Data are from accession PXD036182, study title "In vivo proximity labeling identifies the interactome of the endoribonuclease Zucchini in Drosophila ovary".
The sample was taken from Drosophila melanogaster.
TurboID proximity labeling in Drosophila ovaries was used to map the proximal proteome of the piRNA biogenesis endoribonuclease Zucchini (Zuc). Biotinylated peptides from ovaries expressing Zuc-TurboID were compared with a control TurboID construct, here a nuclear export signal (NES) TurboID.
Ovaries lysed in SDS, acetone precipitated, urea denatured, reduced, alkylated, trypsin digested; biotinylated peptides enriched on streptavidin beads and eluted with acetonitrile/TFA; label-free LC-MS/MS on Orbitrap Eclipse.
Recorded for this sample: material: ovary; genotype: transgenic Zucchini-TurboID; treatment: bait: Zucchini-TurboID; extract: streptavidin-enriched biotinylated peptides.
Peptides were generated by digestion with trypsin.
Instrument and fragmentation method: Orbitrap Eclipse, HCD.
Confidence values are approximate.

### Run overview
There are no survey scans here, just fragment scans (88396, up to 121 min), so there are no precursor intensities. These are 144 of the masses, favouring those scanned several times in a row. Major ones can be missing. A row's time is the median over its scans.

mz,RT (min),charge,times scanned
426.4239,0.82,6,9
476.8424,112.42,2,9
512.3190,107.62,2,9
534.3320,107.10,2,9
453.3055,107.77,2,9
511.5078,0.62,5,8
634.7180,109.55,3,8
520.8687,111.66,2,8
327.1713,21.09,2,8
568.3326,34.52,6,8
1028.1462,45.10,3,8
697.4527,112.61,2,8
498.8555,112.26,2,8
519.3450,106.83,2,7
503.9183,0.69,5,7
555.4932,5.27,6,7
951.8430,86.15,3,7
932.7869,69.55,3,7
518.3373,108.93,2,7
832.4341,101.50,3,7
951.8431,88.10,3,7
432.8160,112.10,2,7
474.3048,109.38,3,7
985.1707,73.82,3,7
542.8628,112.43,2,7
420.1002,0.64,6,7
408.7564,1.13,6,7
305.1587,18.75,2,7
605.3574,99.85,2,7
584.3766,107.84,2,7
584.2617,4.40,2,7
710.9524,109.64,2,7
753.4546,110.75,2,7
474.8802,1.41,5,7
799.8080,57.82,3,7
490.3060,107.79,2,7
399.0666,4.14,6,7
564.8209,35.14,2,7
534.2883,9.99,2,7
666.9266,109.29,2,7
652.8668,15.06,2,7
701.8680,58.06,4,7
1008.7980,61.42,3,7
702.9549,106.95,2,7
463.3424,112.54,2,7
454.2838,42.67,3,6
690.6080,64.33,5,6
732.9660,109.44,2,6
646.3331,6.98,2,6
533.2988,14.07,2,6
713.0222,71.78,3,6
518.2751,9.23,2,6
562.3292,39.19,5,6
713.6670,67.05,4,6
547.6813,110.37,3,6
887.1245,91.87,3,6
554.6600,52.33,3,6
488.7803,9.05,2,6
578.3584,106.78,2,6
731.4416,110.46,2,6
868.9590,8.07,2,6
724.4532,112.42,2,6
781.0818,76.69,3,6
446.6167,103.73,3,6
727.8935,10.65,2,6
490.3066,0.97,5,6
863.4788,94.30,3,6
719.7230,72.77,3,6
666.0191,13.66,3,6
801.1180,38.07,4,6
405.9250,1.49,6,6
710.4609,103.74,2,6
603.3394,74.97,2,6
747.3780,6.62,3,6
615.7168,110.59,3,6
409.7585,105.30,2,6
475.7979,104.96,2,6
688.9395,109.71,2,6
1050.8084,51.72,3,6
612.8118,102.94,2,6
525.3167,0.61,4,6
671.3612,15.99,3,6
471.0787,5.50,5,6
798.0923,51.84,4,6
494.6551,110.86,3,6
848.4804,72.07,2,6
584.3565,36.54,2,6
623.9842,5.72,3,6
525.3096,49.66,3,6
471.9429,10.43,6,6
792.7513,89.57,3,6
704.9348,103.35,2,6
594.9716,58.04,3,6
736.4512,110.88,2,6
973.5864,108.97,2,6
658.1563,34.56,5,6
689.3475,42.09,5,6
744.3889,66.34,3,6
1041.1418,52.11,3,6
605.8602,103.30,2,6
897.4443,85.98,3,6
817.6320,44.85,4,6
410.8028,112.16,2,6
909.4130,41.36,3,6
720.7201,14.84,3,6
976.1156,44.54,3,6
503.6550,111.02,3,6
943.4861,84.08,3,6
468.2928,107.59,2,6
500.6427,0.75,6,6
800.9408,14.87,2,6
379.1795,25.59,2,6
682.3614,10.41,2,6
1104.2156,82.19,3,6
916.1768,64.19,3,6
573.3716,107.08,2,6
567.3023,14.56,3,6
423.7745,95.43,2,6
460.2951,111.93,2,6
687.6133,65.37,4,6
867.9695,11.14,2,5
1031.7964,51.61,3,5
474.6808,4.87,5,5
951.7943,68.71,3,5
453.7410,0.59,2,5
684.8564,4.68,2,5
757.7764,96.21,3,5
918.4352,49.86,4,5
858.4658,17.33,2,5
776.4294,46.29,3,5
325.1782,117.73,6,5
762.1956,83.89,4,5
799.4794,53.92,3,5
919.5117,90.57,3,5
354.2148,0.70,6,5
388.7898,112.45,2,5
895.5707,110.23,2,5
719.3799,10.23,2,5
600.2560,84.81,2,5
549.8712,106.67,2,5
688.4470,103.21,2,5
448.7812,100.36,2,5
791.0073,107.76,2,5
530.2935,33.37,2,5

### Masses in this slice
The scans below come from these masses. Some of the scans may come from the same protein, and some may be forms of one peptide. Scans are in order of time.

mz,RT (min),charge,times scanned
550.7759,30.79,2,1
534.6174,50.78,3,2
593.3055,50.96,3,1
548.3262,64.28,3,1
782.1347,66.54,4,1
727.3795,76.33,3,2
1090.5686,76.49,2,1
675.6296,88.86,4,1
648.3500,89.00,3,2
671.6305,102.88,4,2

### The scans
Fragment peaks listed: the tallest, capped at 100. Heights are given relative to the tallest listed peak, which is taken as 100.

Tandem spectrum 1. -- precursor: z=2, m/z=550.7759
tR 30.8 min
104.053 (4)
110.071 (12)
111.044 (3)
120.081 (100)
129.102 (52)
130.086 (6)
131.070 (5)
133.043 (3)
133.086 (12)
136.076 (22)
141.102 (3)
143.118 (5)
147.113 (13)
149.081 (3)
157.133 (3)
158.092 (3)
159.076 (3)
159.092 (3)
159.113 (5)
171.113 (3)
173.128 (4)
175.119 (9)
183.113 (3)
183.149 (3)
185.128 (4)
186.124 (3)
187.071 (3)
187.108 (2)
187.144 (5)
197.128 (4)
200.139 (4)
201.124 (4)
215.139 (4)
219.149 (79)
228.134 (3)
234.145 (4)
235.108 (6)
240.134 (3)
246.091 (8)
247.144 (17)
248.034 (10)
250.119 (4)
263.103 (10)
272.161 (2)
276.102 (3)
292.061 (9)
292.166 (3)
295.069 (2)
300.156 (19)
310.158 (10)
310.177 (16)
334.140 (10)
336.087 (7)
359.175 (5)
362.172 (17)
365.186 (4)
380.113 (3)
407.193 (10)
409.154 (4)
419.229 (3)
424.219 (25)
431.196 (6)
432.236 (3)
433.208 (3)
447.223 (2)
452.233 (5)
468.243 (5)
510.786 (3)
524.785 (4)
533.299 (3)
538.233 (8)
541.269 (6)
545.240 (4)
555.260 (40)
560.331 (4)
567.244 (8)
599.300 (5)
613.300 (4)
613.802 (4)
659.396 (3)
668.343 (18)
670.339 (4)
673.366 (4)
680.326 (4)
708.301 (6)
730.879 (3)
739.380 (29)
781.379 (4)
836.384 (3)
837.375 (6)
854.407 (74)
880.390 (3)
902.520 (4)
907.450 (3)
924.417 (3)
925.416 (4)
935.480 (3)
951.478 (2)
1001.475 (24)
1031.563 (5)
Explained peaks:
- 147.113: y1
- 310.177: y2
- 424.219: y3
- 555.260: y4
- 668.343: y5
- 739.380: y6
- 854.407: y7
- 1001.475: y8
- 247.144: b2
- 362.172: b3
- 433.208: b4
- 129.102: y1-H2O
- 130.086: y1-NH3
- 292.166: y2-H2O
- 407.193: y3-NH3
- 538.233: y4-NH3
- 837.375: y7-NH3
- 219.149: a2
- 157.133: internal AI-CO
- 159.076: internal DA-CO
- 185.128: internal AI
- 187.071: internal DA
- 235.108: internal FD-CO
- 246.091: internal MN
- 263.103: internal FD
- 300.156: internal DAI
- 334.140: internal FDA
- 359.175: internal IMN
- 409.154: internal MNY
- 431.196: internal DAIM
- 447.223: internal FDAI
- 104.053: imm M
- 120.081: imm F
- 136.076: imm Y
Candidates, best first:
  VFDAIMNYK (0.99)
From: Eukaryotic translation elongation factor 2 (eEF2, P13060)

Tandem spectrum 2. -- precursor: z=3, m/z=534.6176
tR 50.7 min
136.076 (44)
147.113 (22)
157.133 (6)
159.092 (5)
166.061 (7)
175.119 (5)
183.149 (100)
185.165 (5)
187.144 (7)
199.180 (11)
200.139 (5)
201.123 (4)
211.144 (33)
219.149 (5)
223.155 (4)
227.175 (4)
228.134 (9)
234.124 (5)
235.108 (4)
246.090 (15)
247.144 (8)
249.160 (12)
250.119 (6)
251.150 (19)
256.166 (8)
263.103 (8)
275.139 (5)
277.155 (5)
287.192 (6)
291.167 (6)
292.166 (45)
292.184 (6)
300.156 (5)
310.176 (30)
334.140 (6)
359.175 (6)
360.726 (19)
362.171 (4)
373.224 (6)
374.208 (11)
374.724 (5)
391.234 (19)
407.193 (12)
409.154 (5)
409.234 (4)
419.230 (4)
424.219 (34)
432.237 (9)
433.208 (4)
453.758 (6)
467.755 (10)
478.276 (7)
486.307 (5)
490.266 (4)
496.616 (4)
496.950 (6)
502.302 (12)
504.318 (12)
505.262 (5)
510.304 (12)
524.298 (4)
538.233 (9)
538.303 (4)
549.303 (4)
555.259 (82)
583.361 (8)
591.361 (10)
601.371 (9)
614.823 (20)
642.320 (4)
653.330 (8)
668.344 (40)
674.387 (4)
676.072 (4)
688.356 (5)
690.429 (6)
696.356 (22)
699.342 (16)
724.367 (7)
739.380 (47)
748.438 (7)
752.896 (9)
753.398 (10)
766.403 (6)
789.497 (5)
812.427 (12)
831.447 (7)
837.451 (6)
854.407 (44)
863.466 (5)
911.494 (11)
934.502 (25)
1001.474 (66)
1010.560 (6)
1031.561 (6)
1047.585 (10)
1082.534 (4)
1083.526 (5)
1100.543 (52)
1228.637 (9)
Relative to scan 1, the neutral mass is about 501.29 Da heavier. The peaks in common include scan 1's y1, y2, y3, y4, y5, y6, y7 and y8. Moved by the same mass: scan 1's b2 to 748.438 (b6 here), b3 to 863.466 (b7 here), b4 to 934.502 (b8 here).
Explained peaks:
- 147.113: y1
- 310.176: y2
- 424.219: y3
- 555.259: y4
- 668.344: y5
- 739.380: y6
- 854.407: y7
- 1001.474: y8
- 1100.543: y9
- 1228.637: y10
- 614.823: y10++
- 696.356: y11++
- 752.896: y12++
- 211.144: b2
- 374.208: b3
- 502.302: b4
- 601.371: b5
- 748.438: b6
- 374.724: b6++
- 863.466: b7
- 432.237: b7++
- 934.502: b8
- 467.755: b8++
- 1047.585: b9
- 524.298: b9++
- 292.166: y2-H2O
- 407.193: y3-NH3
- 538.233: y4-NH3
- 1082.534: y9-H2O
- 1083.526: y9-NH3
- 583.361: b5-H2O
- 292.184: b5-H2O++
- 183.149: a2
- 219.149: internal VF-CO
- 235.108: internal FD-CO
- 246.090: internal MN
- 247.144: internal VF
- 249.160: internal IY-CO
- 263.103: internal FD
- 277.155: internal IY
- 300.156: internal DAI
- 334.140: internal FDA
- 359.175: internal IMN
- 362.171: internal VFD
- 391.234: internal YKV
- 409.154: internal MNY
- 433.208: internal VFDA
- 490.266: internal KVFD
- 504.318: internal IYKV
- 538.303: internal YKVF
- 136.076: imm Y
- 753.398: y12++ isotope
Candidates, best first:
  PIYKVFDAIMNYK (0.99)
From: Eukaryotic translation elongation factor 2 (eEF2, P13060)

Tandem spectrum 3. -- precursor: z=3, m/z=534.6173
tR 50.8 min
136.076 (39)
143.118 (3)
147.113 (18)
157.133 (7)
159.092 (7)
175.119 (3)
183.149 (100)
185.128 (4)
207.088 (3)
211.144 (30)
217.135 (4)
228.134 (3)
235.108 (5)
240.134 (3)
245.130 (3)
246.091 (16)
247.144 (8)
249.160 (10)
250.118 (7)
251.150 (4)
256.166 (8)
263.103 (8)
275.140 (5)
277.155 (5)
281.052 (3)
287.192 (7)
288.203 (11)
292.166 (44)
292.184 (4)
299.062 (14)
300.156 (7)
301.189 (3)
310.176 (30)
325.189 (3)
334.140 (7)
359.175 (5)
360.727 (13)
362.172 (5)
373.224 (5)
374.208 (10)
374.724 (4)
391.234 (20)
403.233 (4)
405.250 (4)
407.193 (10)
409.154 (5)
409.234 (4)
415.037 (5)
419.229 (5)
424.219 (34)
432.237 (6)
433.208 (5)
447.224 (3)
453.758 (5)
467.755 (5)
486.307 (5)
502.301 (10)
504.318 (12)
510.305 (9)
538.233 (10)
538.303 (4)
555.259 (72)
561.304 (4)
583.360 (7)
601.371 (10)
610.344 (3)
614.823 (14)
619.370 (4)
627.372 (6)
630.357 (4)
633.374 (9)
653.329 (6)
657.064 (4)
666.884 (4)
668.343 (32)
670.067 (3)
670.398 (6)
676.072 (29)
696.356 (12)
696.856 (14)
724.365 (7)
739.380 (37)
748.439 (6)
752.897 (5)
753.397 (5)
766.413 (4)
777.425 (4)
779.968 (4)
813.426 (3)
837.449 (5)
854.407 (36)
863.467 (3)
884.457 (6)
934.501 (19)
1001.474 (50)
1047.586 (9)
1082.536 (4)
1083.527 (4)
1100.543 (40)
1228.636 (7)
Same precursor as scan 2 and at about the same time. Recurring here: that scan's y6, y7, y8, y9, y10, y10++, y11++ and y12++.
Explained peaks:
- 147.113: y1
- 310.176: y2
- 424.219: y3
- 555.259: y4
- 668.343: y5
- 739.380: y6
- 854.407: y7
- 1001.474: y8
- 1100.543: y9
- 1228.636: y10
- 614.823: y10++
- 696.356: y11++
- 752.897: y12++
- 211.144: b2
- 374.208: b3
- 502.301: b4
- 601.371: b5
- 301.189: b5++
- 748.439: b6
- 374.724: b6++
- 863.467: b7
- 432.237: b7++
- 934.501: b8
- 467.755: b8++
- 1047.586: b9
- 292.166: y2-H2O
- 407.193: y3-NH3
- 538.233: y4-NH3
- 1082.536: y9-H2O
- 1083.527: y9-NH3
- 583.360: b5-H2O
- 292.184: b5-H2O++
- 183.149: a2
- 157.133: internal AI-CO
- 185.128: internal AI
- 217.135: internal IM-CO
- 235.108: internal FD-CO
- 245.130: internal IM
- 246.091: internal MN
- 247.144: internal VF
- 249.160: internal IY-CO
- 263.103: internal FD
- 277.155: internal IY
- 300.156: internal DAI
- 334.140: internal FDA
- 359.175: internal IMN
- 362.172: internal VFD
- 391.234: internal YKV
- 405.250: internal IYK
- 409.154: internal MNY
- 433.208: internal VFDA
- 447.224: internal FDAI
- 504.318: internal IYKV
- 538.303: internal YKVF
- 136.076: imm Y
- 696.856: y11++ isotope
- 753.397: y12++ isotope
Candidates, best first:
  PIYKVFDAIMNYK (0.99)
From: Eukaryotic translation elongation factor 2 (eEF2, P13060)

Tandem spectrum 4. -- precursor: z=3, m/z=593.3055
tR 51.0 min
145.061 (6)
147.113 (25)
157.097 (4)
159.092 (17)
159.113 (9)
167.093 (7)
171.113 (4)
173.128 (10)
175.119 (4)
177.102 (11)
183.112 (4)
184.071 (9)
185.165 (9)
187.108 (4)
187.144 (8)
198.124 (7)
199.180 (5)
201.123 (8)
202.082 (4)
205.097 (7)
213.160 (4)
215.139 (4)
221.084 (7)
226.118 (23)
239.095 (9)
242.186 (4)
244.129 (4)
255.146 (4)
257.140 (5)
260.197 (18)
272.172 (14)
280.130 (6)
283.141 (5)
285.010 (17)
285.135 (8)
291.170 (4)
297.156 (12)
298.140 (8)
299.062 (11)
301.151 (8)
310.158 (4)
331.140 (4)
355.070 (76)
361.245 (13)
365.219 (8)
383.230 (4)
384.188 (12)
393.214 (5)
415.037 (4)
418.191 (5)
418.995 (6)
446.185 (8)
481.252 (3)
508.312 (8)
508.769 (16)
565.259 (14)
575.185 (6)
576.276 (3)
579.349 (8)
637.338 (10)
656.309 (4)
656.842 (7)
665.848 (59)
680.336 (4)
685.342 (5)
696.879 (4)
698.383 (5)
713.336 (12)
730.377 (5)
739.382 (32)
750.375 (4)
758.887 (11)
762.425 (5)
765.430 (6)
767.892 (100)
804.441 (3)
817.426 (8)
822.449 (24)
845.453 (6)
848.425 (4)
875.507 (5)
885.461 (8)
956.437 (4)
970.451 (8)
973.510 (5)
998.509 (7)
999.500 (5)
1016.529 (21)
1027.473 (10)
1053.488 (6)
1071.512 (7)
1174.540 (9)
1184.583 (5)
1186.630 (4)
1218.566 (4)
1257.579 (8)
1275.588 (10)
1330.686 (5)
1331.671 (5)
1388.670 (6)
Explained peaks:
- 147.113: y1
- 260.197: y2
- 361.245: y3
- 508.312: y4
- 579.349: y5
- 765.430: y6
- 822.449: y7
- 1016.529: y8
- 508.769: y8++
- 1186.630: y10
- 637.338: y11++
- 1330.686: y12
- 665.848: y12++
- 739.382: y13++
- 767.892: y14++
- 817.426: y15++
- 145.061: b2
- 244.129: b3
- 301.151: b4
- 242.186: y2-H2O
- 804.441: y7-H2O
- 999.500: y8-NH3
- 656.842: y12-H2O++
- 730.377: y13-H2O++
- 758.887: y14-H2O++
- 226.118: b3-H2O
- 283.141: b4-H2O
- 157.097: internal VG
- 159.113: internal SV-CO
- 171.113: internal GL
- 177.102: internal GF-CO
- 184.071: internal GSG-H2O
- 187.108: internal SV
- 187.144: internal TL-CO
- 202.082: internal GSG
- 205.097: internal GF
- 215.139: internal TL
- 159.092: imm W
Candidates, best first:
  GSVGFGSGLH(cam)GWAFTLK (0.90)
From: Eukaryotic translation elongation factor 2 (eEF2, P13060)

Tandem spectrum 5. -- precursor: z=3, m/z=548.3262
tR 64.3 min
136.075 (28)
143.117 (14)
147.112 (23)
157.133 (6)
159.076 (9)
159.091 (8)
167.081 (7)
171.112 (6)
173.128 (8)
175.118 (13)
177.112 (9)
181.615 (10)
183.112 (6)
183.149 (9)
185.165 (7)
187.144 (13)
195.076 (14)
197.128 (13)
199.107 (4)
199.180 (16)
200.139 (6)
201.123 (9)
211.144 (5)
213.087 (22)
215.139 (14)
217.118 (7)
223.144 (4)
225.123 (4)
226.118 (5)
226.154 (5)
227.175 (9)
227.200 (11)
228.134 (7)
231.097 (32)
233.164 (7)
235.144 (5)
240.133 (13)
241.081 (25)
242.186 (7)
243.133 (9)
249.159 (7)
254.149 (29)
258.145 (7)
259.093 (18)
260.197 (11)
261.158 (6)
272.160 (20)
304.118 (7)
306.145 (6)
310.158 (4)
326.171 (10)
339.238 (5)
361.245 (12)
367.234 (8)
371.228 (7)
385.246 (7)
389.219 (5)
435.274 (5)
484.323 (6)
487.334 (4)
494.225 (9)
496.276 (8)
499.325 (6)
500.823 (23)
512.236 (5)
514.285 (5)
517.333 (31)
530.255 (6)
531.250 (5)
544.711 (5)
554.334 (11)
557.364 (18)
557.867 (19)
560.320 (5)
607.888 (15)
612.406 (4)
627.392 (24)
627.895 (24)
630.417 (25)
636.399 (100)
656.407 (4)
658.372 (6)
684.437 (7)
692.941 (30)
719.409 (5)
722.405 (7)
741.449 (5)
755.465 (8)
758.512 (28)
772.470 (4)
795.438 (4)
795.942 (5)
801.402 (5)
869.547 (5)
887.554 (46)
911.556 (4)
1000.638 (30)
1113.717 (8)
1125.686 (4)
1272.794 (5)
Explained peaks:
- 147.112: y1
- 260.197: y2
- 361.245: y3
- 517.333: y5
- 630.417: y6
- 758.512: y7
- 887.554: y8
- 1000.638: y9
- 500.823: y9++
- 1113.717: y10
- 557.364: y10++
- 607.888: y11++
- 636.399: y12++
- 692.941: y13++
- 259.093: b2
- 242.186: y2-H2O
- 499.325: y5-H2O
- 612.406: y6-H2O
- 869.547: y8-H2O
- 435.274: y8-H2O++
- 627.392: y12-H2O++
- 241.081: b2-H2O
- 512.236: b5-H2O
- 231.097: a2
- 143.117: internal IG-CO
- 159.076: internal GT
- 171.112: internal IG
- 173.128: internal VT-CO
- 183.112: internal VT-H2O
- 187.144: internal TL-CO
- 197.128: internal TL-H2O
- 199.180: internal LL-CO
- 201.123: internal VT
- 215.139: internal TL
- 225.123: internal EI-H2O
- 227.175: internal LL
- 240.133: internal EK-H2O
- 243.133: internal EI
- 254.149: internal IGT-H2O
- 258.145: internal EK
- 272.160: internal IGT
- 371.228: internal LEK
- 385.246: internal IGTL
- 557.867: y10++ isotope
- 627.895: y12-H2O++ isotope
Candidates, best first:
  EEIGTLLEKIGVTLK (0.99)
From: Eukaryotic translation elongation factor 2 (eEF2, P13060)

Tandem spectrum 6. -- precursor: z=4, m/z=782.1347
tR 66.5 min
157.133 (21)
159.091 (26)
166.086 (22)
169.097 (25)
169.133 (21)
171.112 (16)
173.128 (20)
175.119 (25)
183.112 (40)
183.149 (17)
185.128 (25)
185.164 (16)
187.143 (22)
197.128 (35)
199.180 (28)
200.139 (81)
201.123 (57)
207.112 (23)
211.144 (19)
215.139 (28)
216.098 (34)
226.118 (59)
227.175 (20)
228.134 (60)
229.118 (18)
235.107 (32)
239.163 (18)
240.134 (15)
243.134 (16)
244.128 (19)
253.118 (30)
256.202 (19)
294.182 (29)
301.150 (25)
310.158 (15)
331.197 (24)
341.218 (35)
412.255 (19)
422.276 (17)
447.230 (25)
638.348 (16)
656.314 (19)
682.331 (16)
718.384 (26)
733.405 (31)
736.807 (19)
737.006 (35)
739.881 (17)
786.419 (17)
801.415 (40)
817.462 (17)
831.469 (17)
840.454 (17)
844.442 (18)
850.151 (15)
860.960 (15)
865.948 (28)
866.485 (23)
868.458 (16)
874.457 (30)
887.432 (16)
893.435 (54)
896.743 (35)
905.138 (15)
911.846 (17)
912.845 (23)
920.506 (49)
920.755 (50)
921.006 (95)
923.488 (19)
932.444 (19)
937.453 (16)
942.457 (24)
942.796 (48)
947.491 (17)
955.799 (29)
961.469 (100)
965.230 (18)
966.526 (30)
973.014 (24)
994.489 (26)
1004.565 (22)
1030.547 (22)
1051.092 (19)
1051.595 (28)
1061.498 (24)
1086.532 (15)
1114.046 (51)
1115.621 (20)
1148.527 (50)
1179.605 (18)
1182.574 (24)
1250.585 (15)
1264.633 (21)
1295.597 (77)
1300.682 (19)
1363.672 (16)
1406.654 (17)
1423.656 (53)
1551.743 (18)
Compared with scan 4, this peptide measures about 1347.62 Da heavier. Shared peaks include scan 4's b3 and b4. Moved by the same mass, divided by the ion's charge: that scan's y8++ to 1182.574 (y19++ here).
Explained peaks:
- 294.182: y2
- 422.276: y3
- 638.348: y5
- 801.415: y6
- 932.444: y7
- 1061.498: y8
- 1148.527: y9
- 1295.597: y10
- 1423.656: y11
- 1551.743: y12
- 1114.046: y18++
- 1182.574: y19++
- 893.435: y23+++
- 942.457: y24+++
- 961.469: y25+++
- 994.489: y26+++
- 244.128: b3
- 301.150: b4
- 226.118: b3-H2O
- 159.091: imm W
- 942.796: y24+++ isotope
Candidates, best first:
  GSVGFGSGLHGWAFTLKQFSEMYSEKFK (0.99)
From: Eukaryotic translation elongation factor 2 (eEF2, P13060)

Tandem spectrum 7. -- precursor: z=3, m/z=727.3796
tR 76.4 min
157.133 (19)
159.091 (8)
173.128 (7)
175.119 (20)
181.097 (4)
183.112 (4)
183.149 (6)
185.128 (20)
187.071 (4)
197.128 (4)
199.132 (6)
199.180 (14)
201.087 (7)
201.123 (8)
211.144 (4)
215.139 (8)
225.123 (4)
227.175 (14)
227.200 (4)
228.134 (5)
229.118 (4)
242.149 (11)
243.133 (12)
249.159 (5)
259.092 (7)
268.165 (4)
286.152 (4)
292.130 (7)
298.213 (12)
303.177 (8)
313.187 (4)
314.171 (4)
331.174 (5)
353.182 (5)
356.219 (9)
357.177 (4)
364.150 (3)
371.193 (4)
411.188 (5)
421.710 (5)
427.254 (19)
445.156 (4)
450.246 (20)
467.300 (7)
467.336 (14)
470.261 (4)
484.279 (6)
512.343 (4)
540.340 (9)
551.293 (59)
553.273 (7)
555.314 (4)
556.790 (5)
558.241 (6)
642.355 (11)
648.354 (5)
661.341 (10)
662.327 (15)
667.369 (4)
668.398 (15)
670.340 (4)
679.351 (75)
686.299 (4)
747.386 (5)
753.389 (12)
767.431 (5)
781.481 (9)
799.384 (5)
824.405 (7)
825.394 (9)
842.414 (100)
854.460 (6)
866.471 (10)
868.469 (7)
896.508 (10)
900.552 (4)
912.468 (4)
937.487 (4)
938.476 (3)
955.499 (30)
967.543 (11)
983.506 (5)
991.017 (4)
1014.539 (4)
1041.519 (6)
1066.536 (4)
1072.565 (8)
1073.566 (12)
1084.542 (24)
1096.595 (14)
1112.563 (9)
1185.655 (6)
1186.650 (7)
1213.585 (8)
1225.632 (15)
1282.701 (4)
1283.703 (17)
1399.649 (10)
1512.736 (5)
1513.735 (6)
Explained peaks:
- 175.119: y1
- 303.177: y2
- 450.246: y3
- 551.293: y4
- 679.351: y5
- 842.414: y6
- 421.710: y6++
- 955.499: y7
- 1084.542: y8
- 1213.585: y9
- 1399.649: y11
- 1512.736: y12
- 185.128: b2
- 298.213: b3
- 427.254: b4
- 540.340: b5
- 668.398: b6
- 781.481: b7
- 896.508: b8
- 967.543: b9
- 1096.595: b10
- 1225.632: b11
- 286.152: y2-NH3
- 661.341: y5-H2O
- 662.327: y5-NH3
- 331.174: y5-H2O++
- 824.405: y6-H2O
- 825.394: y6-NH3
- 937.487: y7-H2O
- 938.476: y7-NH3
- 1066.536: y8-H2O
- 157.133: a2
- 512.343: a5
- 187.071: internal DA
- 199.180: internal LL-CO
- 201.087: internal AE
- 201.123: internal LD-CO
- 215.139: internal LE-CO
- 225.123: internal LE-H2O
- 227.175: internal LL
- 229.118: internal LD
- 242.149: internal LQ
- 243.133: internal LE
- 259.092: internal EE
- 292.130: internal YQ
- 353.182: internal ELQ-H2O
- 356.219: internal LLE
- 357.177: internal QLD
- 371.193: internal ELQ
- 445.156: internal DAEE
- 470.261: internal LQLD
- 484.279: internal LELQ
- 1513.735: y12 isotope
Candidates, best first:
  ALLELQLDAEELYQTFQR (0.99)
From: Eukaryotic translation elongation factor 2 (eEF2, P13060)

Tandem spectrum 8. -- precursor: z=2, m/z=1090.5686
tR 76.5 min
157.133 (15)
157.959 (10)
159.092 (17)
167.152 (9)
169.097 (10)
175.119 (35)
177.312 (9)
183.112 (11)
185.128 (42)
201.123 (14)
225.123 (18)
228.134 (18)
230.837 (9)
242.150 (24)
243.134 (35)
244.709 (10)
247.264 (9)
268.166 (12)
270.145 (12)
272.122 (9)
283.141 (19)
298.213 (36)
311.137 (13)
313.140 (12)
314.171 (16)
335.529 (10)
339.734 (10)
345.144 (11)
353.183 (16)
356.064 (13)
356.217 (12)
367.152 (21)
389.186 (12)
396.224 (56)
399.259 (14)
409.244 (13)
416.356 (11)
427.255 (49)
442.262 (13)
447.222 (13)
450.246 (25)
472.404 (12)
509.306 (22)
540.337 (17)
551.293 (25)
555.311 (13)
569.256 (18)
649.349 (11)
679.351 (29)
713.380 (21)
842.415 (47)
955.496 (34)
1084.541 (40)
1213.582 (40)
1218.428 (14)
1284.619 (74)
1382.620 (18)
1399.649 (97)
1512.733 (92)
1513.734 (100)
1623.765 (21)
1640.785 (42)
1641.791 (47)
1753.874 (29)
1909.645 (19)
The same neutral mass as scan 7, in a different charge state and at about the same time. The peaks in common include scan 7's y4, y5, y6, y7, y8, y9, y11 and y12.
Explained peaks:
- 175.119: y1
- 450.246: y3
- 551.293: y4
- 679.351: y5
- 842.415: y6
- 955.496: y7
- 1084.541: y8
- 1213.582: y9
- 1284.619: y10
- 1399.649: y11
- 1512.733: y12
- 1640.785: y13
- 1753.874: y14
- 185.128: b2
- 298.213: b3
- 427.255: b4
- 540.337: b5
- 1382.620: y11-NH3
- 1623.765: y13-NH3
- 409.244: b4-H2O
- 157.133: a2
- 399.259: a4
- 225.123: internal LE-H2O
- 242.150: internal LQ
- 243.134: internal LE
- 356.217: internal LLE
- 1513.734: y12 isotope
- 1641.791: y13 isotope
Candidates, best first:
  ALLELQLDAEELYQTFQR (0.99)
From: Eukaryotic translation elongation factor 2 (eEF2, P13060)

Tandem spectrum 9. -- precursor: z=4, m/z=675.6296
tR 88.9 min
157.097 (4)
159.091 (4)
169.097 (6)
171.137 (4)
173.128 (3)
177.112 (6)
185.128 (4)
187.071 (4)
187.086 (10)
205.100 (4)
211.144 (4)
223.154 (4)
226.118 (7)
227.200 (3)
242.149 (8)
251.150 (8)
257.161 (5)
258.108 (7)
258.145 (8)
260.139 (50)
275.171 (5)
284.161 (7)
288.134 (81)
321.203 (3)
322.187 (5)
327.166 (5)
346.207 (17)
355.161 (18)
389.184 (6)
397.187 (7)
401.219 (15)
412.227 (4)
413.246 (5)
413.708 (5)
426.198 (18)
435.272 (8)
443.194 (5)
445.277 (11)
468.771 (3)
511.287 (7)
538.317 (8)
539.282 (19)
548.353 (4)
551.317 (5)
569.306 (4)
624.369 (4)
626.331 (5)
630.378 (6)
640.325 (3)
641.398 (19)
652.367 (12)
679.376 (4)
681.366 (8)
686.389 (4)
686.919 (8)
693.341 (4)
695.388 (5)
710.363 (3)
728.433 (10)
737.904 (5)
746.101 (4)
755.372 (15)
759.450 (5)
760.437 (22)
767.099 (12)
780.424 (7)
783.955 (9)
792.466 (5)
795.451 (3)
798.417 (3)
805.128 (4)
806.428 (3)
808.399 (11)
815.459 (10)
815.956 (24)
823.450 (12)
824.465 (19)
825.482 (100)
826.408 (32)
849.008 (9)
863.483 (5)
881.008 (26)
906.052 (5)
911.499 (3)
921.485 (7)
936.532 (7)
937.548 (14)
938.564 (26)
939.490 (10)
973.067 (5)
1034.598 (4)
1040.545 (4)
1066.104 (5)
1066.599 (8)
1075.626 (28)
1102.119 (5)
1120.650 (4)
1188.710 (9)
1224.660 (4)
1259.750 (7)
Explained peaks:
- 275.171: y2
- 346.207: y3
- 445.277: y4
- 641.398: y6
- 321.203: y6++
- 728.433: y7
- 825.482: y8
- 413.246: y8++
- 938.564: y9
- 1075.626: y10
- 538.317: y10++
- 1188.710: y11
- 1259.750: y12
- 630.378: y12++
- 686.919: y13++
- 760.437: y14++
- 824.465: y15++
- 881.008: y16++
- 937.548: y17++
- 973.067: y18++
- 1066.104: y20++
- 767.099: y22+++
- 288.134: b2
- 401.219: b3
- 569.306: b5
- 626.331: b6
- 755.372: b7
- 826.408: b8
- 939.490: b9
- 257.161: y2-H2O
- 258.145: y2-NH3
- 624.369: y6-NH3
- 792.466: y15-CH4SO++
- 815.459: y15-H2O++
- 815.956: y15-NH3++
- 849.008: y16-CH4SO++
- 808.399: b8-H2O
- 921.485: b9-H2O
- 260.139: a2
- 798.417: a8
- 911.499: a9
- 169.097: internal PA
- 185.128: internal AL
- 187.071: internal GE
- 211.144: internal LP
- 223.154: internal IH-CO
- 226.118: internal PAG
- 242.149: internal LQ
- 251.150: internal IH
- 258.108: internal AGE
- 284.161: internal SPV
- 322.187: internal AIH
- 355.161: internal PAGE
- 389.184: internal LQM(ox)
- 426.198: internal PAGEA
- 435.272: internal IAIH
- 539.282: internal PAGEAL
- 551.317: internal PSPVVA
- 159.091: imm W
- 1066.599: y20++ isotope
Candidates, best first:
  TWLPAGEALLQM(ox)IAIHLPSPVVAQK (0.99)
From: Eukaryotic translation elongation factor 2 (eEF2, P13060)

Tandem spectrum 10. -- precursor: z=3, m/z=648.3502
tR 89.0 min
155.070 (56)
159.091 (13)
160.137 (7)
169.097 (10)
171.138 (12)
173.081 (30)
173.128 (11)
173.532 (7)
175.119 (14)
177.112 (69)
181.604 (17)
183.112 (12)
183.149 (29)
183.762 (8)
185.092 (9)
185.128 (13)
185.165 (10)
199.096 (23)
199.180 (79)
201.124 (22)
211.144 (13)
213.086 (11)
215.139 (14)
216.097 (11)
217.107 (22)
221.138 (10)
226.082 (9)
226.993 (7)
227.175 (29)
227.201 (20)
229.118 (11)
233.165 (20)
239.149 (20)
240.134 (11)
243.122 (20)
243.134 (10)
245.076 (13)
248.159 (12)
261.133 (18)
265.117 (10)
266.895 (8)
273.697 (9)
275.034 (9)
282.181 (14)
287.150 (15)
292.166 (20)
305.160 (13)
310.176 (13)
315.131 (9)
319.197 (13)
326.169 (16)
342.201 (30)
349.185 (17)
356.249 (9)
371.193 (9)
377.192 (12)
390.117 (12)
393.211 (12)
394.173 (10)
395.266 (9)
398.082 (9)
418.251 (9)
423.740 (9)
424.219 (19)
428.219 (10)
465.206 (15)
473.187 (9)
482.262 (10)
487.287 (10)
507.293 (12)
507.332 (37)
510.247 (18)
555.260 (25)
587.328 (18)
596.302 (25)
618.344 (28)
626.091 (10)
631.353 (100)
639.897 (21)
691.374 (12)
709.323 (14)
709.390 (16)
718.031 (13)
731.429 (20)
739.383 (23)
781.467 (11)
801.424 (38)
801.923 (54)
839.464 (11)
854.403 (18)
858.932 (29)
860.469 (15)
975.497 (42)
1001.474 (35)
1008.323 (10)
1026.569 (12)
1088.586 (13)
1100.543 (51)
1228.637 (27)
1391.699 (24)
Compared with scan 2, the neutral mass is about 341.20 Da heavier. The peaks in common include scan 2's y2, y3, y4, y6, y7, y8, y9 and y10.
Explained peaks:
- 310.176: y2
- 424.219: y3
- 555.260: y4
- 739.383: y6
- 854.403: y7
- 1001.474: y8
- 1100.543: y9
- 1228.637: y10
- 1391.699: y11
- 801.424: y13++
- 858.932: y14++
- 227.175: b2
- 342.201: b3
- 292.166: y2-H2O
- 199.180: a2
- 326.169: internal LDP
- 801.923: y13++ isotope
Candidates, best first:
  ILDPIYKVFDAIMNYK (0.99)
From: Eukaryotic translation elongation factor 2 (eEF2, P13060)

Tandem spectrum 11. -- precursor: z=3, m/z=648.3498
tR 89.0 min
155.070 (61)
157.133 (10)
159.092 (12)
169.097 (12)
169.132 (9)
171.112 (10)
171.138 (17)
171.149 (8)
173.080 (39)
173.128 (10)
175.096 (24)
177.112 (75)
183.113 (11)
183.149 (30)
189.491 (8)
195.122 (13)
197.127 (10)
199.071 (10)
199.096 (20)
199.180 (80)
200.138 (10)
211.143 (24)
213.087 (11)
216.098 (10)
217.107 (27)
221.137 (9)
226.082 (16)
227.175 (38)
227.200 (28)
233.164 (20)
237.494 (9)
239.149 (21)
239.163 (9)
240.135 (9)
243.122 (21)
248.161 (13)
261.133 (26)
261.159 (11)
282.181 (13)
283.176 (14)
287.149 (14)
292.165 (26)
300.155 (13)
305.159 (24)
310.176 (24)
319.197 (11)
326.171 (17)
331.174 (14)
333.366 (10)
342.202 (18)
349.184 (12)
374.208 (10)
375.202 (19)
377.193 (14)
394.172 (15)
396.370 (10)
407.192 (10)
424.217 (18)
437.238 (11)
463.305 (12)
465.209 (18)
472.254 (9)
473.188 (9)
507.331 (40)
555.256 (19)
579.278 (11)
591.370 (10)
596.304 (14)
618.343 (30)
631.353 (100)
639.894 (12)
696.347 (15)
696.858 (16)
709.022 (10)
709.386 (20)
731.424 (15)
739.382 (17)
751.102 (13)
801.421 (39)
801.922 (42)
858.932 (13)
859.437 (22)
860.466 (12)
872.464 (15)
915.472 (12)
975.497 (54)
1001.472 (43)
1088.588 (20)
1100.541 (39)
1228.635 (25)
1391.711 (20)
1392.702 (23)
Same precursor as scan 10 and at about the same time. Recurring here: scan 10's y4, y6, y8, y9, y10, y11, y13++ and y14++.
Explained peaks:
- 310.176: y2
- 424.217: y3
- 555.256: y4
- 739.382: y6
- 1001.472: y8
- 1100.541: y9
- 1228.635: y10
- 1391.711: y11
- 696.347: y11++
- 801.421: y13++
- 858.932: y14++
- 915.472: y15++
- 227.175: b2
- 342.202: b3
- 292.165: y2-H2O
- 407.192: y3-NH3
- 199.180: a2
- 300.155: internal DAI
- 326.171: internal LDP
- 374.208: internal PIY
- 801.922: y13++ isotope
- 859.437: y14++ isotope
Candidates, best first:
  ILDPIYKVFDAIMNYK (0.99)
From: Eukaryotic translation elongation factor 2 (eEF2, P13060)

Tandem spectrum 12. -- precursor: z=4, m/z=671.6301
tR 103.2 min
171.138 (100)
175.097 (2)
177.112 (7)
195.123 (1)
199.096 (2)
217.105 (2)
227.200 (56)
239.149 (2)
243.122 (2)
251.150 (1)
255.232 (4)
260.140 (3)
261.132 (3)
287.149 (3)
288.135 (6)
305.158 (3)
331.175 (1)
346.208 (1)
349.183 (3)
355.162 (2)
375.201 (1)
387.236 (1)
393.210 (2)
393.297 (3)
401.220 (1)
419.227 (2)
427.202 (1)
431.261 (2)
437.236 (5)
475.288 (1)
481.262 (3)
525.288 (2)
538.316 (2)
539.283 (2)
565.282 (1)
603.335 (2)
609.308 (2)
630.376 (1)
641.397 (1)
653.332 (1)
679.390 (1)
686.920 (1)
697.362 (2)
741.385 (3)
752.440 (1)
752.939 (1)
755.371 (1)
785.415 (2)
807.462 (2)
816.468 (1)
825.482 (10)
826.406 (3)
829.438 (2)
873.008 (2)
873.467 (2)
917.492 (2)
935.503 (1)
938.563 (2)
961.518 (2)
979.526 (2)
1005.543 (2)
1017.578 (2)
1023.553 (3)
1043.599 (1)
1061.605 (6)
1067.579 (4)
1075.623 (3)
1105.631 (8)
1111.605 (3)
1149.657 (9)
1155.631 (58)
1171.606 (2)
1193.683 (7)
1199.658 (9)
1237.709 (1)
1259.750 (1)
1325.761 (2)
Compared with scan 9, this peptide measures about 16.00 Da lighter. Recurring here: that scan's y6, y8, y9, y10, y10++, y12, y12++ and y13++. Shifted by that mass, divided by the ion's charge: that scan's y14++ to 752.440, y15++ to 816.468, y16++ to 873.008.
Explained peaks:
- 346.208: y3
- 641.397: y6
- 825.482: y8
- 938.563: y9
- 1075.623: y10
- 538.316: y10++
- 1259.750: y12
- 630.376: y12++
- 686.920: y13++
- 752.440: y14++
- 816.468: y15++
- 873.008: y16++
- 288.135: b2
- 401.220: b3
- 755.371: b7
- 826.406: b8
- 873.467: b16++
- 1111.605: b21-NH3++
- 260.140: a2
- 752.939: y14++ isotope
Candidates, best first:
  TWLPAGEALLQMIAIHLPSPVVAQK (0.90)
From: Eukaryotic translation elongation factor 2 (eEF2, P13060)

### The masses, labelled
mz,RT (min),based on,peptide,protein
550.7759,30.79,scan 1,VFDAIMNYK,eEF2
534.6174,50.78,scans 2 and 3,PIYKVFDAIMNYK,eEF2
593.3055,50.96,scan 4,GSVGFGSGLH(cam)GWAFTLK,eEF2
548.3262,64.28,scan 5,EEIGTLLEKIGVTLK,eEF2
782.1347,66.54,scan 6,GSVGFGSGLHGWAFTLKQFSEMYSEKFK,eEF2
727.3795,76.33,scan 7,ALLELQLDAEELYQTFQR,eEF2
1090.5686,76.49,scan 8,ALLELQLDAEELYQTFQR,eEF2
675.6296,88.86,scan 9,TWLPAGEALLQM(ox)IAIHLPSPVVAQK,eEF2
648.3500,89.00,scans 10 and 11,ILDPIYKVFDAIMNYK,eEF2
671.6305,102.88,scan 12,TWLPAGEALLQMIAIHLPSPVVAQK,eEF2

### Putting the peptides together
- Scans 1, 2, 3, 4, 5, 6, 7, 8, 9, 10, 11 and 12: 8 peptides of Eukaryotic translation elongation factor 2 (eEF2, P13060). These scans cover residues 167-184, 213-240, 279-294, 296-310 and 328-352 of its 844 residues.